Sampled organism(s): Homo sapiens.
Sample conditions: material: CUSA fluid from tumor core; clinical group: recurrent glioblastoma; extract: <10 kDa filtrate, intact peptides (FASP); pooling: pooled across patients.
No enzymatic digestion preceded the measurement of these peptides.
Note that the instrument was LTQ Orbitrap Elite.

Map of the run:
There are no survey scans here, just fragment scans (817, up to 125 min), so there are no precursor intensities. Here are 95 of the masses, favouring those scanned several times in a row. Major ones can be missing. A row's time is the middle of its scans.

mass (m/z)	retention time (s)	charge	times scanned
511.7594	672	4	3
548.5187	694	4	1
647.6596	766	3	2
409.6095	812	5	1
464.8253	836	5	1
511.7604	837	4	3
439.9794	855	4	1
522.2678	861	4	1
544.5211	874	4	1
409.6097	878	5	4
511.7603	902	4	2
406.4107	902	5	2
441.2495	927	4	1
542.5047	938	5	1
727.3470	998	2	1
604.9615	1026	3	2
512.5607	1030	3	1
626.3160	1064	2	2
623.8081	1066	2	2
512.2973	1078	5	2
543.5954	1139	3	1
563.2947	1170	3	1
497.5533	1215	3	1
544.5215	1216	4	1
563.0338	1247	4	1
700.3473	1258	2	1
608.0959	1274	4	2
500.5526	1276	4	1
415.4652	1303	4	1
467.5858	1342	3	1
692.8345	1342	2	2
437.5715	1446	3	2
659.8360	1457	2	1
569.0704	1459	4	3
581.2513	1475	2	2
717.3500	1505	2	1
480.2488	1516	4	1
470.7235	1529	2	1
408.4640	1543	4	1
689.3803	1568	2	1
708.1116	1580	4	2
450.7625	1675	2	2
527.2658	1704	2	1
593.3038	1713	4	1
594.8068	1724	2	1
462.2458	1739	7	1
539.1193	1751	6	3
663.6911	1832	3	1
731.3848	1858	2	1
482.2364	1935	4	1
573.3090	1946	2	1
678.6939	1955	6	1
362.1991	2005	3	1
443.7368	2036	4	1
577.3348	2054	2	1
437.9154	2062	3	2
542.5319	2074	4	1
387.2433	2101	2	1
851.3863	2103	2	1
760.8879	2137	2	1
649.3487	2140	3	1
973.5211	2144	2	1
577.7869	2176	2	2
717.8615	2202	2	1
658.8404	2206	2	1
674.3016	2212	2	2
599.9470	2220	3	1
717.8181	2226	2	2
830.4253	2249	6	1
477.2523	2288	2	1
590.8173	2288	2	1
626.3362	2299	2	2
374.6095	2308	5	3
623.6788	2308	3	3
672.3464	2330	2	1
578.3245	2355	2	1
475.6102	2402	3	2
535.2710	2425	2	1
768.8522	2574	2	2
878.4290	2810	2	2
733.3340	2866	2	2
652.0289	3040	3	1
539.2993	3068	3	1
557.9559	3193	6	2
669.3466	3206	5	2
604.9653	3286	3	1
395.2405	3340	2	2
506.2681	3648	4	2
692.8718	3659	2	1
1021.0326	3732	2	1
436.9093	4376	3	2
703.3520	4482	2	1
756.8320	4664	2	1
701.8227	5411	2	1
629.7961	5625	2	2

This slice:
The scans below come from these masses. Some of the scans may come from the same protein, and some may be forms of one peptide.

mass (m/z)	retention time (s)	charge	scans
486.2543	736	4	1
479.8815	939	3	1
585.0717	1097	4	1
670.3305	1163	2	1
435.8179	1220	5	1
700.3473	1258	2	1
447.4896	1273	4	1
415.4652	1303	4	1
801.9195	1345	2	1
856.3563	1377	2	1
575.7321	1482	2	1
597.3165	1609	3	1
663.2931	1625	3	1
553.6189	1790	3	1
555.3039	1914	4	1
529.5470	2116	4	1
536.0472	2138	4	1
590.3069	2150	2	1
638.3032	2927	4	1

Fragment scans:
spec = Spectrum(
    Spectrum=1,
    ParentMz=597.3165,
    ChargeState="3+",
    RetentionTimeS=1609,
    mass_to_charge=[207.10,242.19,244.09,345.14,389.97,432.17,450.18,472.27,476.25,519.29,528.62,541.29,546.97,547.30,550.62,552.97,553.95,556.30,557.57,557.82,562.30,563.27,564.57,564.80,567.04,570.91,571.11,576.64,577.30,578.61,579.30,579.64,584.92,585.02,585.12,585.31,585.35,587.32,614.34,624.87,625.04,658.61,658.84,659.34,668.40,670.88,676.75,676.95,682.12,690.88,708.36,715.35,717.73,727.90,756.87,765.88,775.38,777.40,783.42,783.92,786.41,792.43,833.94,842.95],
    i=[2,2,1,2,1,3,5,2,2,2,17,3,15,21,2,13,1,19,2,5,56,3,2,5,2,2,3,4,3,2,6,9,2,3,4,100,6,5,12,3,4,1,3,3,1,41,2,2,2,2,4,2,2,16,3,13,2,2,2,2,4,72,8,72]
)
Proposed peptide: IKTVETRDGQVINETS (0.99)
Protein: Vimentin (VIM, P08670)
Fragment annotation: 842.95 -> b15^2; 792.43 -> b14^2; 670.88 -> b12^2; 727.90 -> b13^2; 765.88 -> y14-18^2; 614.34 -> b11^2; 833.94 -> b15-18^2; 564.80 -> b10^2; 450.18 -> y4; 432.17 -> y4-18; 563.27 -> y5; 783.92 -> b14-18^2 M+1; 345.14 -> internal NET; 472.27 -> b8^2; 783.42 -> b14-18^2; 207.10 -> y2; 242.19 -> b2; 715.35 -> y13-18^2; 244.09 -> internal NE

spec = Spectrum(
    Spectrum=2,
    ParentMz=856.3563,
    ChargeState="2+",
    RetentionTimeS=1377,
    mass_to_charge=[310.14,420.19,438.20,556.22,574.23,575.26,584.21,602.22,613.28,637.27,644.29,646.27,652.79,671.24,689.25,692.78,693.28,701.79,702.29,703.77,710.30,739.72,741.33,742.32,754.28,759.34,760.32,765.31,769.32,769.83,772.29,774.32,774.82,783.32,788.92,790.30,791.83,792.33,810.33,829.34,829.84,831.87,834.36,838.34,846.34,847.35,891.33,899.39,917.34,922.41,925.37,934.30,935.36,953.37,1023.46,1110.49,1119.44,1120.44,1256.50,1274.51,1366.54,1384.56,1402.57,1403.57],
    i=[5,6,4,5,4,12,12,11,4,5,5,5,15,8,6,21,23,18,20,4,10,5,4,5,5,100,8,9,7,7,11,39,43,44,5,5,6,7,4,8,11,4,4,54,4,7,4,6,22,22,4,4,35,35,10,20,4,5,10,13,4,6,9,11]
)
Proposed peptide: EYDGHSTYPSHQYQ (0.99)
Protein: Flavin reductase (NADPH) (BLVRB, P30043)
Fragment annotation: 759.34 -> y6; 783.32 -> b13^2; 774.82 -> b13-18^2 M+1; 774.32 -> b13-18^2; 953.37 -> b8; 935.36 -> b8-18; 693.28 -> b12-18^2 M+1; 922.41 -> y7; 692.78 -> b12-18^2; 702.29 -> b12^2 M+1; 1110.49 -> y9; 701.79 -> b12^2; 652.79 -> y11^2; 1274.51 -> b11; 584.21 -> b5-18; 575.26 -> y4; 1403.57 -> b12 M+1; 772.29 -> b7-18; 602.22 -> b5; 1023.46 -> y8; 1256.50 -> b11-18; 710.30 -> y12^2; 1402.57 -> b12; 671.24 -> b6-18; 847.35 -> parent-18^2; 792.33 -> y13^2 M+1; 1384.56 -> b12-18; 420.19 -> y3-18; 689.25 -> b6; 791.83 -> y13^2; 1120.44 -> b10-18 M+1; 742.32 -> y6-17; 310.14 -> y2; 644.29 -> y5-18; 790.30 -> b7; 613.28 -> internal PSHQY; 1119.44 -> b10-18; 741.33 -> y6-18; 925.37 -> a8; 438.20 -> y3; 574.23 -> a5

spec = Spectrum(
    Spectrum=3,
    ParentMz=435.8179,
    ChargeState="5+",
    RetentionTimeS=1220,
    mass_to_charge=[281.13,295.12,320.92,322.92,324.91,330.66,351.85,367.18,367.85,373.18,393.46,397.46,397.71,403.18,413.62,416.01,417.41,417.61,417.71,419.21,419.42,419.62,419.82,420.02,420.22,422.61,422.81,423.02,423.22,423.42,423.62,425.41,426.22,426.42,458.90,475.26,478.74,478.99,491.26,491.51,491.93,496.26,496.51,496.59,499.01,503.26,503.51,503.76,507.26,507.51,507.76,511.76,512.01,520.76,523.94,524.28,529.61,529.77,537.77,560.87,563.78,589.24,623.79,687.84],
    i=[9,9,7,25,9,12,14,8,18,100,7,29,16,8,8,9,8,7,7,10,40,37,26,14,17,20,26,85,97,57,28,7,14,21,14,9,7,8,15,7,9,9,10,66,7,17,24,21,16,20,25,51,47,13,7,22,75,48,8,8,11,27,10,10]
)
Proposed peptide: MRDGEVIKESKQEHKDVM(ox) (0.85)
Protein: Glial fibrillary acidic protein (GFAP, P14136)
Fragment annotation: 373.18 -> y9^3; 423.22 -> parent-64^5 M+1; 423.02 -> parent-64^5; 529.61 -> y13^3; 496.59 -> y12^3; 423.42 -> parent-64^5 M+2; 529.77 -> b9^2; 423.62 -> parent-64^5 M+3; 589.24 -> b5; 458.90 -> y11^3; 520.76 -> b9-18^2; 623.79 -> y10^2; 687.84 -> y11^2; 295.12 -> b5^2; 403.18 -> b3

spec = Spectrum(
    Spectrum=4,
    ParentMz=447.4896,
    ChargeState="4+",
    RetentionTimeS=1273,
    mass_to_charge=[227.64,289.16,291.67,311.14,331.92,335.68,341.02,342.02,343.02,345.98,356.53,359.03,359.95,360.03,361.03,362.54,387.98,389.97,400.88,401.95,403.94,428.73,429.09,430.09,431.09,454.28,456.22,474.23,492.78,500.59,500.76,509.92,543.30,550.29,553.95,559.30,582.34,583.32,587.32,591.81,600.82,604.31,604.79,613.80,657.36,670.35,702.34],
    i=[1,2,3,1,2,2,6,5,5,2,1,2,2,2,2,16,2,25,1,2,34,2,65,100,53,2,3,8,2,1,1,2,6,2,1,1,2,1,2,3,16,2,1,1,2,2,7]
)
Proposed peptide: RETSLDTKSVSEGHLK (0.99)
Protein: Glial fibrillary acidic protein (GFAP, P14136)
Fragment annotation: 362.54 -> y10^3; 600.82 -> y11^2; 474.23 -> b4; 702.34 -> b6; 543.30 -> y10^2; 591.81 -> y11-18^2; 456.22 -> b4-18; 428.73 -> y8^2; 670.35 -> y6; 657.36 -> y12^2; 454.28 -> y4; 335.68 -> y6^2; 587.32 -> b5; 509.92 -> b14^3; 550.29 -> b10-18^2; 492.78 -> y9^2; 583.32 -> y5; 227.64 -> y4^2; 500.76 -> b9-18^2; 400.88 -> y11^3; 559.30 -> b10^2

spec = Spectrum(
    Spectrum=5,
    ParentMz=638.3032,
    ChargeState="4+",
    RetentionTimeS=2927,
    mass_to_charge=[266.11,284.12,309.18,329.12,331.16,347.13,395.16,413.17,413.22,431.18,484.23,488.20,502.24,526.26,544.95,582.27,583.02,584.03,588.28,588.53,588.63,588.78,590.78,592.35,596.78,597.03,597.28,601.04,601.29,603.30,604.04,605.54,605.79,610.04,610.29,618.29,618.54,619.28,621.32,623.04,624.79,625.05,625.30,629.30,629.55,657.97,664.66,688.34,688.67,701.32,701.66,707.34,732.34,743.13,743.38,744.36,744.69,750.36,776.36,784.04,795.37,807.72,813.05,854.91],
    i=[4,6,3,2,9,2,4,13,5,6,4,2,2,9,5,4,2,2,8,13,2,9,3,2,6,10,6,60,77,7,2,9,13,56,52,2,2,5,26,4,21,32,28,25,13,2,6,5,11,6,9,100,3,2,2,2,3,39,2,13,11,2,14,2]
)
Proposed peptide: (ac)-ASTEGANNMPKQVEVRMHDSHLG (0.99)
Protein: Excitatory amino acid transporter 2 (SLC1A2, P43004)
Fragment annotation: 707.34 -> y19^3; 610.04 -> y22^4; 610.29 -> y22^4 M+1; 750.36 -> y20^3; 629.30 -> b17^3; 813.05 -> y22^3; 413.17 -> b4-18; 784.04 -> y21^3; 588.53 -> y21^4 M+1; 688.67 -> y18^3 M+1; 526.26 -> y9^2; 588.78 -> y21^4 M+2; 588.28 -> y21^4; 664.66 -> y17^3; 284.12 -> b3-18; 431.18 -> b4; 413.22 -> y4; 688.34 -> y18^3; 544.95 -> y14^3; 582.27 -> y10-17^2; 590.78 -> y10^2; 588.63 -> y15^3; 488.20 -> b5

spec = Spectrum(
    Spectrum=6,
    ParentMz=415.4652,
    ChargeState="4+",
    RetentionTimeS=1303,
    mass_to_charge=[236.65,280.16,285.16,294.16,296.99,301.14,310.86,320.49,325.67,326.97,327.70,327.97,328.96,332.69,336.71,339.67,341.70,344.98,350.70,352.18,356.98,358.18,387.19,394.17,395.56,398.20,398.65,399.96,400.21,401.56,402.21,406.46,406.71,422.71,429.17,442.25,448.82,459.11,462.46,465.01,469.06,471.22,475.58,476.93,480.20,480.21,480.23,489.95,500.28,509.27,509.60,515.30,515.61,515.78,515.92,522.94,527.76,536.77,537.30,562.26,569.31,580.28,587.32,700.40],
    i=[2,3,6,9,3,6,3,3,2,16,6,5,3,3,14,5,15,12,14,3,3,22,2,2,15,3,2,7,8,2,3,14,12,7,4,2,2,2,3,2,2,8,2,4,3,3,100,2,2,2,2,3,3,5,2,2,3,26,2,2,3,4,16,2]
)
Proposed peptide: IRETSLDTKSVSEGH (0.90)
Protein: Glial fibrillary acidic protein (GFAP, P14136)
Fragment annotation: 480.23 -> y9^2; 536.77 -> y10^2; 358.18 -> y10^3; 587.32 -> b5; 341.70 -> b6-18^2; 350.70 -> b6^2; 294.16 -> b5^2; 471.22 -> y9-18^2; 422.71 -> y8^2; 285.16 -> b5-18^2; 429.17 -> y4; 580.28 -> y11^2; 569.31 -> b5-18; 527.76 -> y10-18^2; 320.49 -> y9^3; 500.28 -> b4; 387.19 -> y11^3; 515.92 -> y14^3; 700.40 -> b6

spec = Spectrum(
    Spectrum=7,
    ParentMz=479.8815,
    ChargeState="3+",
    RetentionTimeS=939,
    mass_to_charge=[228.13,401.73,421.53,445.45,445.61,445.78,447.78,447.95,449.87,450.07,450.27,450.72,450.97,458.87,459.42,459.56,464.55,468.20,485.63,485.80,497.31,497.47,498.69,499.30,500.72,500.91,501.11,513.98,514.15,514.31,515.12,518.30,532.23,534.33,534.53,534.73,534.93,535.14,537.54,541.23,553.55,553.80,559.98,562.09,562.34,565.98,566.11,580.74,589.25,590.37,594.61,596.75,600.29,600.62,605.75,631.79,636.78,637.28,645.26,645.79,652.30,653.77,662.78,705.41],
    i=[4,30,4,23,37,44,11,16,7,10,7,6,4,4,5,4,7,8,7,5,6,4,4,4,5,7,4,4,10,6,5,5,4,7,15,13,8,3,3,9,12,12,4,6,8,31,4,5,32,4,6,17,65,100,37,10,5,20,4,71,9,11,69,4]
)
Proposed peptide: INETSQHHDDLE (0.90)
Protein: Vimentin (VIM, P08670)
Fragment annotation: 645.79 -> b11^2; 662.78 -> y11^2; 605.75 -> y10^2; 589.25 -> b10^2; 637.28 -> b11-17^2; 596.75 -> y10-18^2; 653.77 -> y11-18^2; 541.23 -> y9^2; 580.74 -> b10-17^2; 636.78 -> b11-18^2; 532.23 -> y9-18^2; 228.13 -> b2

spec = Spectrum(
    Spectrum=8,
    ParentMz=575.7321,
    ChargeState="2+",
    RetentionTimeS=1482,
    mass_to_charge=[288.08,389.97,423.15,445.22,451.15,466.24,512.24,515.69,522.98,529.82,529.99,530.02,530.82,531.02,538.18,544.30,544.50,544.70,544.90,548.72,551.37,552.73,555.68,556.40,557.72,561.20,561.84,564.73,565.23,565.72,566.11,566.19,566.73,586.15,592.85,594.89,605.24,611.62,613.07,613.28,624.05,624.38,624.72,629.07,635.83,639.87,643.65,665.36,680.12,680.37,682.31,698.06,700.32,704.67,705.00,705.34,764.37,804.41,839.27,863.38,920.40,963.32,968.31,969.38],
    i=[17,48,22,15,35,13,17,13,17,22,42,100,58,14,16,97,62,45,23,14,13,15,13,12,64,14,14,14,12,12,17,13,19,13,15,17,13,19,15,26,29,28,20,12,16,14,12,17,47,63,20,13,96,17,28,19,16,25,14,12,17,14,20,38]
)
Proposed peptide: DDGYSTKDSY (0.99)
Protein: RNA-binding motif protein, X chromosome (RBMX, P38159) (or a close relative)
Fragment annotation: 700.32 -> y6; 969.38 -> b9; 451.15 -> b4; 613.28 -> y5; 423.15 -> a4; 682.31 -> y6-18; 566.73 -> parent-18^2; 920.40 -> y8; 288.08 -> b3; 512.24 -> y4; 538.18 -> b5; 863.38 -> y7

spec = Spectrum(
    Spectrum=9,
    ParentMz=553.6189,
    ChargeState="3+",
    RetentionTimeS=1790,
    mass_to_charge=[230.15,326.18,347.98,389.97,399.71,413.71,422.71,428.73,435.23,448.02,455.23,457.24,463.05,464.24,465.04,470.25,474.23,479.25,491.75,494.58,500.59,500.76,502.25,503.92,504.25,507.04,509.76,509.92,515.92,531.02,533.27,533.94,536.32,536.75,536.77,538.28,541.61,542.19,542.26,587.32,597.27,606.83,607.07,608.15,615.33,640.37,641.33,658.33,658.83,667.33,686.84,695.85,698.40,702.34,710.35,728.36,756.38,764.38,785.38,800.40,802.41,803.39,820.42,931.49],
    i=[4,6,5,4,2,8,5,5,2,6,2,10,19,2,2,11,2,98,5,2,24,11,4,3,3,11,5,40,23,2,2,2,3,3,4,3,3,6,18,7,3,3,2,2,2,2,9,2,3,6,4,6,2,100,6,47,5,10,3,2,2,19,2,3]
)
Relative to scan 4, this peptide measures about 128.09 Da lighter. Shared peaks include that scan's b4, b5 and b6. Shifted by that mass, divided by the ion's charge: scan 4's y4 to 326.18 (y3 here), y5 to 455.23 (y4 here), y6 to 542.26 (y5 here), y9^2 to 428.73 (y8^2 here), y10^2 to 479.25 (y9^2 here).
Proposed peptide: RETSLDTKSVSEGHL (0.99)
Protein: Glial fibrillary acidic protein (GFAP, P14136)
Fragment annotation: 702.34 -> b6; 479.25 -> y9^2; 728.36 -> y7; 803.39 -> b7; 542.26 -> y5; 500.76 -> b9-18^2; 470.25 -> y9-18^2; 764.38 -> b14^2; 457.24 -> b8-18^2; 641.33 -> y6; 587.32 -> b5; 695.85 -> b13^2; 710.35 -> y7-18; 326.18 -> y3; 667.33 -> b12^2; 509.76 -> b9^2; 428.73 -> y8^2; 230.15 -> internal TK; 536.77 -> y10^2; 686.84 -> b13-18^2; 785.38 -> b7-18; 931.49 -> b8; 658.83 -> b12-18^2 M+1; 455.23 -> y4; 474.23 -> b4; 658.33 -> b12-18^2

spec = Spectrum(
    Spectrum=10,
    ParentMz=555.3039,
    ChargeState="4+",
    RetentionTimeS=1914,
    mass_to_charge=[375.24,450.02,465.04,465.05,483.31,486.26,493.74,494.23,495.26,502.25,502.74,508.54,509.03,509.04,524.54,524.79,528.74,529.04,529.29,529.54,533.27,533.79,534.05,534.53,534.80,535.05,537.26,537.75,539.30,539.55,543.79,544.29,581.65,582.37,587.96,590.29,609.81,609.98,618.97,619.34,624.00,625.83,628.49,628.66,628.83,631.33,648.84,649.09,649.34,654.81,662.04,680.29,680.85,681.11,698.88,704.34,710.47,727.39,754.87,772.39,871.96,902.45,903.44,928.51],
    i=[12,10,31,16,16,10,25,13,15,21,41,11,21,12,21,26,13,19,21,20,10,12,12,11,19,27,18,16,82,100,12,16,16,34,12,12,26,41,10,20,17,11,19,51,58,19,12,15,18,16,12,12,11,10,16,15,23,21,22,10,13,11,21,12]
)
Proposed peptide: RNIVVKTVEM(ox)RDGEVIKES (0.99)
Protein: Glial fibrillary acidic protein (GFAP, P14136)
Fragment annotation: 539.55 -> parent-64^4 M+1; 539.30 -> parent-64^4; 582.37 -> b5; 710.47 -> b6; 754.87 -> y13^2; 619.34 -> b16^3; 581.65 -> b15^3; 654.81 -> y11^2; 483.31 -> b4; 704.34 -> y12^2; 871.96 -> b15^2; 590.29 -> y10^2; 928.51 -> b16^2; 662.04 -> b17^3

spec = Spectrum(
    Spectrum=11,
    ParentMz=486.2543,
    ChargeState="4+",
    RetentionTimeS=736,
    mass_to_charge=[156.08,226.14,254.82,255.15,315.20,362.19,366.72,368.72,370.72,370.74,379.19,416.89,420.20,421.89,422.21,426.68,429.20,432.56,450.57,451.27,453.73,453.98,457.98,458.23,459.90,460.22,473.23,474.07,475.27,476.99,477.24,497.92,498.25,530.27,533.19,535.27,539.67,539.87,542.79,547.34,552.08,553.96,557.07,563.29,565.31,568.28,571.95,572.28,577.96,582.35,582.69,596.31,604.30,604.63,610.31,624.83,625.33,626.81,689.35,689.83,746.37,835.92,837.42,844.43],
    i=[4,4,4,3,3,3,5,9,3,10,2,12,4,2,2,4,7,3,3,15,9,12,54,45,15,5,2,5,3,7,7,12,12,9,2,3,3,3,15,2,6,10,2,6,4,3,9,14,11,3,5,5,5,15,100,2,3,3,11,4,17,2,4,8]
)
Proposed peptide: LPQKSHGRTQDENPVVH (0.99)
Protein: Myelin basic protein (MBP, P02686)
Fragment annotation: 610.31 -> y16^3; 457.98 -> y16^4; 458.23 -> y16^4 M+1; 746.37 -> b13^2; 451.27 -> y4; 459.90 -> b12^3; 416.89 -> b11^3; 498.25 -> b13^3 M+1; 497.92 -> b13^3; 689.35 -> b12^2; 577.96 -> y15^3; 530.27 -> b14^3; 844.43 -> b15^2; 563.29 -> b15^3; 596.31 -> b16^3; 460.22 -> y8-18^2; 565.31 -> y5; 156.08 -> y1; 226.14 -> y4^2; 625.33 -> b11^2 M+1; 255.15 -> y2; 535.27 -> y14^3; 624.83 -> b11^2; 835.92 -> b15-17^2

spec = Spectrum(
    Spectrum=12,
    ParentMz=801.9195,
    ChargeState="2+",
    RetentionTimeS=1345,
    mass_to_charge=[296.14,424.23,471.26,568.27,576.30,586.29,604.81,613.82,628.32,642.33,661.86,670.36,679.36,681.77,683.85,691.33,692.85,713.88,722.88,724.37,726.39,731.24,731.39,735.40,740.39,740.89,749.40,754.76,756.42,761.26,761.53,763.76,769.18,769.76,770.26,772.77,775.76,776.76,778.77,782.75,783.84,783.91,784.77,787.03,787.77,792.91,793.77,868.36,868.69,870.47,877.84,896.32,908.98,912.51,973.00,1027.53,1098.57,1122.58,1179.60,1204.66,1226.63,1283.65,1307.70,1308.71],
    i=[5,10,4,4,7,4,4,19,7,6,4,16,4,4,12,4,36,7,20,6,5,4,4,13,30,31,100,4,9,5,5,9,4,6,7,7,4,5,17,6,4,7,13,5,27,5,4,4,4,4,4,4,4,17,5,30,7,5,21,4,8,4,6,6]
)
Proposed peptide: SAHKGFKGVDAQGTLS (0.99)
Protein: Myelin basic protein (MBP, P02686)
Fragment annotation: 749.40 -> b15^2; 692.85 -> b14^2; 740.89 -> b15-18^2 M+1; 1027.53 -> b10; 740.39 -> b15-18^2; 1179.60 -> y12; 722.88 -> y14^2; 613.82 -> b12^2; 912.51 -> b9; 683.85 -> b14-18^2; 424.23 -> b4; 756.42 -> b7; 1226.63 -> b12; 576.30 -> y6; 713.88 -> y14-18^2; 1098.57 -> b11; 628.32 -> b6; 1308.71 -> y13 M+1; 1307.70 -> y13; 642.33 -> b13^2; 792.91 -> parent-18^2; 296.14 -> b3; 1122.58 -> y11; 691.33 -> y7; 1283.65 -> b13; 604.81 -> b12-18^2

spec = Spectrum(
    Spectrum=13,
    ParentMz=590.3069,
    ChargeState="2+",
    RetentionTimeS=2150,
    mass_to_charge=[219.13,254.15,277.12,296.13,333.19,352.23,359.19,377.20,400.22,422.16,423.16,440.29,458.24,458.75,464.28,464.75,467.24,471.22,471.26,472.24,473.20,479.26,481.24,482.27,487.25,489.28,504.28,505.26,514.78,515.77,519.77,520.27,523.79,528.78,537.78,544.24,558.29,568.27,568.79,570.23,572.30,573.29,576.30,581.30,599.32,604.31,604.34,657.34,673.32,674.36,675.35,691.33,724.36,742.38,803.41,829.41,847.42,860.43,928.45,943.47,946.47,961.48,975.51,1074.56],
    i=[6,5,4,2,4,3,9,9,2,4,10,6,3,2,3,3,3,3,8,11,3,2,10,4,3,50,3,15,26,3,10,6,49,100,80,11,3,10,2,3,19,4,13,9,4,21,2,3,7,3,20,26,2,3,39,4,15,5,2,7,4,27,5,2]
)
Against scan 12, the neutral mass is about 423.23 Da lighter. Recurring here: scan 12's y6 and y7. Moved by the same mass: that scan's b7 to 333.19 (b3 here), b9 to 489.28 (b5 here), b10 to 604.31 (b6 here), b11 to 675.35 (b7 here), b12 to 803.41 (b8 here).
Proposed peptide: GFKGVDAQGTLS (0.99)
Protein: Myelin basic protein (MBP, P02686)
Fragment annotation: 528.78 -> b11-18^2; 537.78 -> b11^2; 489.28 -> b5; 803.41 -> b8; 961.48 -> b10; 691.33 -> y7; 604.31 -> b6; 675.35 -> b7; 505.26 -> y5; 847.42 -> y9; 576.30 -> y6; 472.24 -> b10-18^2; 481.24 -> b10^2; 359.19 -> y4-18; 581.30 -> parent-18^2; 377.20 -> y4; 673.32 -> y7-18; 943.47 -> b10-18; 219.13 -> y2; 860.43 -> b9; 975.51 -> y10; 333.19 -> b3; 829.41 -> y9-18; 558.29 -> y6-18; 657.34 -> b7-18; 487.25 -> y5-18; 479.26 -> y10-18^2; 400.22 -> internal KGVD; 1074.56 -> b11

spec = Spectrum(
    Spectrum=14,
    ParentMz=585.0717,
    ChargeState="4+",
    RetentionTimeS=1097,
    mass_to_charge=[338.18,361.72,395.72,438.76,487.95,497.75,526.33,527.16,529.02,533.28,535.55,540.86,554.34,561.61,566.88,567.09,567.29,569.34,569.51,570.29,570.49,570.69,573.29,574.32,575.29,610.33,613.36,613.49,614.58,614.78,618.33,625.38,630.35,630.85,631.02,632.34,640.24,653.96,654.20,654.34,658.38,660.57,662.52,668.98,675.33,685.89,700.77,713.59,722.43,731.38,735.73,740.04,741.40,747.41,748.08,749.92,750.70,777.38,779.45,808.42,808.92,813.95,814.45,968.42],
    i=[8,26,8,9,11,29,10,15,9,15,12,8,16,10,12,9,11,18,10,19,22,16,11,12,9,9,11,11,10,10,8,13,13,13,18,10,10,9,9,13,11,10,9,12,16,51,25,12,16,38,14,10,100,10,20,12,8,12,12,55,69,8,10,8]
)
Proposed peptide: RTGPPTTQQPRPSGPGPAGRPKP (0.90)
Protein: Synapsin-1 (SYN1, P17600)
Fragment annotation: 741.40 -> b22^3; 808.92 -> b16^2 M+1; 808.42 -> b16^2; 685.89 -> y14^2; 731.38 -> b14^2; 361.72 -> y7^2; 554.34 -> y5; 722.43 -> y7; 625.38 -> y6; 779.45 -> y8; 749.92 -> y15^2; 814.45 -> y16^2 M+1; 438.76 -> y9^2; 610.33 -> b6; 813.95 -> y16^2

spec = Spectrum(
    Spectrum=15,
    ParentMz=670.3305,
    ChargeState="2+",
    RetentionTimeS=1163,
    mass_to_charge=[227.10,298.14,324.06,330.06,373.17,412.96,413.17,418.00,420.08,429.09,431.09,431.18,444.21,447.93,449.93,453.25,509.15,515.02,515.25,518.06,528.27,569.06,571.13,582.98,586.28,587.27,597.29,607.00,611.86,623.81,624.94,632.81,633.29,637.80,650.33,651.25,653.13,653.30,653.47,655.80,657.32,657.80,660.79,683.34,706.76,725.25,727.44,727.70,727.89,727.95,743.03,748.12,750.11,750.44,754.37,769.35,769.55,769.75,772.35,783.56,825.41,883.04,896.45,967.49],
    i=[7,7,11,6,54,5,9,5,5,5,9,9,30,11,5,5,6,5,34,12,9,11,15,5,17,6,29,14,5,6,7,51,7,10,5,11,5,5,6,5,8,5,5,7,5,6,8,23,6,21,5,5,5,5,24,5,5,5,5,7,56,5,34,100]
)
Proposed peptide: AEKGEPAAAAAPEAG (0.99)
Protein: Myristoylated alanine-rich C-kinase substrate (MARCKS, P29966)
Fragment annotation: 967.49 -> b11; 825.41 -> b9; 373.17 -> y4; 632.81 -> b14^2; 515.25 -> b5; 896.45 -> b10; 444.21 -> y5; 597.29 -> b13^2; 754.37 -> b8; 586.28 -> y7; 657.32 -> y8; 683.34 -> b7; 227.10 -> internal EP; 298.14 -> internal EPA; 623.81 -> b14-18^2; 453.25 -> internal PAAAAA

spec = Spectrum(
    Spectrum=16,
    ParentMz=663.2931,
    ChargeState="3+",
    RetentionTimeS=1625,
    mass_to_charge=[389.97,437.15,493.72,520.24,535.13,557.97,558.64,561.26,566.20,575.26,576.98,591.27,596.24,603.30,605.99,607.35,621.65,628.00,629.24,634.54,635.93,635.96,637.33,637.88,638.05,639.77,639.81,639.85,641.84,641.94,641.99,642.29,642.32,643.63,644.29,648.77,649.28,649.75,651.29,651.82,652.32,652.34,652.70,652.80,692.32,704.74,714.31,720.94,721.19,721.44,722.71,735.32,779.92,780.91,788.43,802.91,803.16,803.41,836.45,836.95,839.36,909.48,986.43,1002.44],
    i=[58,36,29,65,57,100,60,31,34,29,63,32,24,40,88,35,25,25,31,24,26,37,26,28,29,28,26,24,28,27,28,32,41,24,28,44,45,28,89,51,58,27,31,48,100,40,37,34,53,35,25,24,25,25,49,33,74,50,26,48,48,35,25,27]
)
Proposed peptide: KESSETPDQFM(ox)TADETR (0.90)
Protein: CD44 antigen (CD44, P16070)
Fragment annotation: 692.32 -> y6; 520.24 -> y4; 839.36 -> y7; 649.28 -> b11^2 M+1; 648.77 -> b11^2; 714.31 -> y12^2; 591.27 -> y5; 561.26 -> b5; 493.72 -> y8^2; 575.26 -> b10^2; 644.29 -> b6-18; 639.77 -> b11-18^2; 1002.44 -> b9; 986.43 -> y8

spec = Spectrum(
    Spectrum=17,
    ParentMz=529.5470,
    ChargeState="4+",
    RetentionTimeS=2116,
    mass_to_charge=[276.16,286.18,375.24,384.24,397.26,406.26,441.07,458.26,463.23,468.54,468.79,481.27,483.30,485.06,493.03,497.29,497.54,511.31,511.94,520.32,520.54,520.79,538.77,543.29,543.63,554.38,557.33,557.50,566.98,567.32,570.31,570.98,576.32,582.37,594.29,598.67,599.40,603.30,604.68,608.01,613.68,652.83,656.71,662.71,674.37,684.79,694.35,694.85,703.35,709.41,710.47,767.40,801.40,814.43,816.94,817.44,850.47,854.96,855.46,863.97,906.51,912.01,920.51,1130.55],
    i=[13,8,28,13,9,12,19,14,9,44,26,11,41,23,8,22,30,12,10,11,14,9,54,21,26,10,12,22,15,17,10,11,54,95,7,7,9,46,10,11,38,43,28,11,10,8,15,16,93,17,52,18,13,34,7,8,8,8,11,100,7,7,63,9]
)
Relative to scan 10, the neutral mass is about 103.03 Da lighter. Shared peaks include scan 10's b4, b5 and b6. Moved by the same mass, divided by the ion's charge: that scan's y10^2 to 538.77 (y9^2 here), y11^2 to 603.30 (y10^2 here), y12^2 to 652.83 (y11^2 here), y13^2 to 703.35 (y12^2 here).
Proposed peptide: RNIVVKTVEMRDGEVIKE (0.99)
Protein: Glial fibrillary acidic protein (GFAP, P14136)
Fragment annotation: 863.97 -> b15^2; 582.37 -> b5; 703.35 -> y12^2; 920.51 -> b16^2; 538.77 -> y9^2; 576.32 -> b15^3; 710.47 -> b6; 603.30 -> y10^2; 652.83 -> y11^2; 483.30 -> b4; 814.43 -> b14^2; 656.71 -> b17^3; 543.63 -> b14^3 M+1; 543.29 -> b14^3; 767.40 -> y13^2; 694.85 -> y12-18^2 M+1; 694.35 -> y12-18^2; 458.26 -> internal KTVE; 384.24 -> b3; 276.16 -> y2; 406.26 -> b7^2; 511.31 -> b9-18^2; 481.27 -> b12^3; 855.46 -> b15-18^2 M+1; 520.32 -> b9^2; 674.37 -> y6; 511.94 -> y13^3; 554.38 -> a5; 397.26 -> b7-18^2; 817.44 -> y14^2 M+1; 854.96 -> b15-18^2; 816.94 -> y14^2; 594.29 -> y10-18^2

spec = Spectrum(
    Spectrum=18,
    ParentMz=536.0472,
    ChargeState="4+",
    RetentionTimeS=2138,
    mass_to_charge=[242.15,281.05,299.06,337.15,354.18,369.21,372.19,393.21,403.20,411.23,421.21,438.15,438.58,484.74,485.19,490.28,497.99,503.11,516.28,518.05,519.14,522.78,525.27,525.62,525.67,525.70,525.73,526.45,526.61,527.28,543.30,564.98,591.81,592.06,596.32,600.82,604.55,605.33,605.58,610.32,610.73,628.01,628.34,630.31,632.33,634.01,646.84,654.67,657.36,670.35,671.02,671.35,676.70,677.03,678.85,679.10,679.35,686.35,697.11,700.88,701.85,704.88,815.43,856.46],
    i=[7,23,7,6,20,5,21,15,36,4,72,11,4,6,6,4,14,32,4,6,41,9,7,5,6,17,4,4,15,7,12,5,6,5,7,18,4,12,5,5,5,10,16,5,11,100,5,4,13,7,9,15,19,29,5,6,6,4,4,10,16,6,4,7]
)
Compared with scan 4, this peptide measures about 354.23 Da heavier. The peaks in common include that scan's y6, y10^2, y11^2 and y12^2.
Proposed peptide: LQIRETSLDTKSVSEGHLK (0.99)
Protein: Glial fibrillary acidic protein (GFAP, P14136)
Fragment annotation: 634.01 -> y17^3; 677.03 -> y18^3 M+1; 676.70 -> y18^3; 600.82 -> y11^2; 657.36 -> y12^2; 543.30 -> y10^2; 700.88 -> y13^2; 242.15 -> b2; 670.35 -> y6; 596.32 -> y16^3; 856.46 -> y8; 591.81 -> y11-18^2; 438.58 -> y12^3

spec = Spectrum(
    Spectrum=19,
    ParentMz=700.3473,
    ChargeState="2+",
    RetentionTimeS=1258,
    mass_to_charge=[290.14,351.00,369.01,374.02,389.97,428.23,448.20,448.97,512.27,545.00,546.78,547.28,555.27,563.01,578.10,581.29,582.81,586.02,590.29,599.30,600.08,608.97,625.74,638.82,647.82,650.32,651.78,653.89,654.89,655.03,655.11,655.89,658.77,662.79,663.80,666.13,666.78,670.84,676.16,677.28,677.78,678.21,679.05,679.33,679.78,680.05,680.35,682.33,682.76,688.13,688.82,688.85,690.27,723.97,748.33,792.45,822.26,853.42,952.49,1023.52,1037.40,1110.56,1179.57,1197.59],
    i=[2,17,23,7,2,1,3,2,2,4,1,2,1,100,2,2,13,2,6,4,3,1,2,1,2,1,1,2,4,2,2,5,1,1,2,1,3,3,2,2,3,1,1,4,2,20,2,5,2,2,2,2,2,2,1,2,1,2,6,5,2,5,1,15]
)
Proposed peptide: AAERPGEAAVASSPS (0.99)
Protein: Myristoylated alanine-rich C-kinase substrate (MARCKS, P29966)
Fragment annotation: 1197.59 -> b13; 952.49 -> b10; 590.29 -> b13-18^2; 1023.52 -> b11; 1110.56 -> b12; 599.30 -> b13^2; 448.20 -> y5; 547.28 -> y6; 647.82 -> b14^2; 512.27 -> b11^2; 853.42 -> b9; 290.14 -> y3; 428.23 -> b4; 638.82 -> b14-18^2; 546.78 -> b12-18^2; 1179.57 -> b13-18

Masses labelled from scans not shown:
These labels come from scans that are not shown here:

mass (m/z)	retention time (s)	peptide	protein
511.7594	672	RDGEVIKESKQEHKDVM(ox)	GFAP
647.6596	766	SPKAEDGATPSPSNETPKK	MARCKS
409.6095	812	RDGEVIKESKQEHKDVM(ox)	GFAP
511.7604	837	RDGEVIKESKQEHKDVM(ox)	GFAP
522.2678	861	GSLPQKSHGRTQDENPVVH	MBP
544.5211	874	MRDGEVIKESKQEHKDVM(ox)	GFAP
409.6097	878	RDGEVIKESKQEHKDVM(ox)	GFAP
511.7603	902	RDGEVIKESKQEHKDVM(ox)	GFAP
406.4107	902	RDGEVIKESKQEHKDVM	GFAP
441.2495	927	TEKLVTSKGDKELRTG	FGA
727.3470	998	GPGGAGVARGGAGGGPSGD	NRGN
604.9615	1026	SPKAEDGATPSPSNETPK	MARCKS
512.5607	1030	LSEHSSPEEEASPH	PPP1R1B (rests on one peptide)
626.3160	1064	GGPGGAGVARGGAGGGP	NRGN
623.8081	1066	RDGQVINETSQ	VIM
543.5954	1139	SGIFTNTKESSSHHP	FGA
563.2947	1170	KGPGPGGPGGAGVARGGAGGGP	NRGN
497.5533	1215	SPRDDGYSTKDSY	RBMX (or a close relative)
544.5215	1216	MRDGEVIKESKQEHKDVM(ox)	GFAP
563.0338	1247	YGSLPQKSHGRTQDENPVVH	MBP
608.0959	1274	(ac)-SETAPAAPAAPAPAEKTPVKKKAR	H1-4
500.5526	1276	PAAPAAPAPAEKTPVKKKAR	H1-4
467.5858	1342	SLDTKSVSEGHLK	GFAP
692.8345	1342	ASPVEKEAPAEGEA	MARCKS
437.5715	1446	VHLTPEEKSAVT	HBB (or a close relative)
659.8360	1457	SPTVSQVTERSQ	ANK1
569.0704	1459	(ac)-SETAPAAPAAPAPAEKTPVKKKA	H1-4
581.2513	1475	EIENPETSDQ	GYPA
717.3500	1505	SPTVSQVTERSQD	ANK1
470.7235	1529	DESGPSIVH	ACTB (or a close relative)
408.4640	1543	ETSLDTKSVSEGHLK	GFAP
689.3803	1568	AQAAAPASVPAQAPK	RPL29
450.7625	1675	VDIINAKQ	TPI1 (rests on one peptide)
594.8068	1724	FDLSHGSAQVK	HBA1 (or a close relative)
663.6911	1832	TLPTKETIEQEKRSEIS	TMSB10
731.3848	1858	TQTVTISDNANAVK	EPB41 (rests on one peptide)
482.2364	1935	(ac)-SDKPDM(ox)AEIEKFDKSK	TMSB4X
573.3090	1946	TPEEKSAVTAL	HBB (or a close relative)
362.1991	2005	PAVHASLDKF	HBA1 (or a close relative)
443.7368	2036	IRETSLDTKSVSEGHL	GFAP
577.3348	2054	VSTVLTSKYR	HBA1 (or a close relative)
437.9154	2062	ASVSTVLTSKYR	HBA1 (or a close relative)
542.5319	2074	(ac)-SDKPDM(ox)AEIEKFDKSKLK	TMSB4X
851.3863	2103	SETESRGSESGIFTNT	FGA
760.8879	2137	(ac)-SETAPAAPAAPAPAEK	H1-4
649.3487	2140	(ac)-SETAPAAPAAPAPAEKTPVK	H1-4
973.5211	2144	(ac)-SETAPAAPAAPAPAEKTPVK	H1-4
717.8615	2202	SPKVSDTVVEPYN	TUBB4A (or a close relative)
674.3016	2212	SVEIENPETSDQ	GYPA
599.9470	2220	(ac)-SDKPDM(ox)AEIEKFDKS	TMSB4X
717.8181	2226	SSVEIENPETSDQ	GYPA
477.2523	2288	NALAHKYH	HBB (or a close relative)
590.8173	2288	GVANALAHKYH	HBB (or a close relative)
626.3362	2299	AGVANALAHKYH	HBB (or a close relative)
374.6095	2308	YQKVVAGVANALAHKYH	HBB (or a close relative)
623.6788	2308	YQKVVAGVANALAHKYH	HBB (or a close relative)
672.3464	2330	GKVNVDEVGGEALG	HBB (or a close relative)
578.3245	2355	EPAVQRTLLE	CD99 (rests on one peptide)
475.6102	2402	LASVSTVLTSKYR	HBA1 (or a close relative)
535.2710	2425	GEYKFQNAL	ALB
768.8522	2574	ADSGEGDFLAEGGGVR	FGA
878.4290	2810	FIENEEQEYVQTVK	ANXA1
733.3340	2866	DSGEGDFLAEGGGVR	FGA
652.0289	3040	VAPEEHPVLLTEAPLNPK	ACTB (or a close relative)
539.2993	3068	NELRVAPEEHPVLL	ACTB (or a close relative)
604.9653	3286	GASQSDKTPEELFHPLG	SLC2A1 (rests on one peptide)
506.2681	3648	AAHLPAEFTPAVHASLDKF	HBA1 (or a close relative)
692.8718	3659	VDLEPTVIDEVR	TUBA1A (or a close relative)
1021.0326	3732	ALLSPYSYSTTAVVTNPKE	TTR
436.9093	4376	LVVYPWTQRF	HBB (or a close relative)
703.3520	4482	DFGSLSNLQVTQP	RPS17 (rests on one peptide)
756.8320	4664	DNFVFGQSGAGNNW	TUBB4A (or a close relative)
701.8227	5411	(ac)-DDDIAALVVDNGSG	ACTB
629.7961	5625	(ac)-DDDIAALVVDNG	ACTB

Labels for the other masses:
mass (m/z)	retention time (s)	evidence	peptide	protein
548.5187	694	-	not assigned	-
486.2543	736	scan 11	LPQKSHGRTQDENPVVH	MBP
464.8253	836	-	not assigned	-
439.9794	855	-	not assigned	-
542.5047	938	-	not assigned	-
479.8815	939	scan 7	INETSQHHDDLE	VIM
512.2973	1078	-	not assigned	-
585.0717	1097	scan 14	RTGPPTTQQPRPSGPGPAGRPKP	SYN1
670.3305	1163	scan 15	AEKGEPAAAAAPEAG	MARCKS
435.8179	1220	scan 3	MRDGEVIKESKQEHKDVM(ox)	GFAP
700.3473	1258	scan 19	AAERPGEAAVASSPS	MARCKS
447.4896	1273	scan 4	RETSLDTKSVSEGHLK	GFAP
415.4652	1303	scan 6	IRETSLDTKSVSEGH	GFAP
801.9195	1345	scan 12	SAHKGFKGVDAQGTLS	MBP
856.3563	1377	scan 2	EYDGHSTYPSHQYQ	BLVRB
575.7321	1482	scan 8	DDGYSTKDSY	RBMX (or a close relative)
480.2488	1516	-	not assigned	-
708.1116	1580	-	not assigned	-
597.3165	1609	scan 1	IKTVETRDGQVINETS	VIM
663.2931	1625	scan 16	KESSETPDQFM(ox)TADETR	CD44
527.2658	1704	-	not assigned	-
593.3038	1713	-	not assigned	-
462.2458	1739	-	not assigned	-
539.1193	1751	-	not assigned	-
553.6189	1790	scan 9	RETSLDTKSVSEGHL	GFAP
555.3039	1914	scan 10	RNIVVKTVEM(ox)RDGEVIKES	GFAP
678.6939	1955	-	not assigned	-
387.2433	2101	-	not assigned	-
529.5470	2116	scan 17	RNIVVKTVEMRDGEVIKE	GFAP
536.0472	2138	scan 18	LQIRETSLDTKSVSEGHLK	GFAP
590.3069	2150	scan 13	GFKGVDAQGTLS	MBP
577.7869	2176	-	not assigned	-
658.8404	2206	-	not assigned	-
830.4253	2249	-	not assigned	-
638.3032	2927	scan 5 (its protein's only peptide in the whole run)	(ac)-ASTEGANNMPKQVEVRMHDSHLG	SLC1A2 (rests on one peptide)
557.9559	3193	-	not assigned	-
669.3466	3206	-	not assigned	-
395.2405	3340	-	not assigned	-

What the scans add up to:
- Scans 1 and 7: 2 peptides of Vimentin (VIM, P08670). These scans cover residues 444-466 of its 466 residues.
- Scans 3, 4, 6, 9, 10, 17 and 18: 7 peptides of Glial fibrillary acidic protein (GFAP, P14136). These scans cover residues 387-432 of its 432 residues.
- Scans 11, 12 and 13: 3 peptides of Myelin basic protein (MBP, P02686). These scans cover residues 206-222 and 270-285 of its 304 residues.
- Scans 15 and 19: 2 peptides of Myristoylated alanine-rich C-kinase substrate (MARCKS, P29966). These scans cover residues 15-29 and 85-99 of its 332 residues.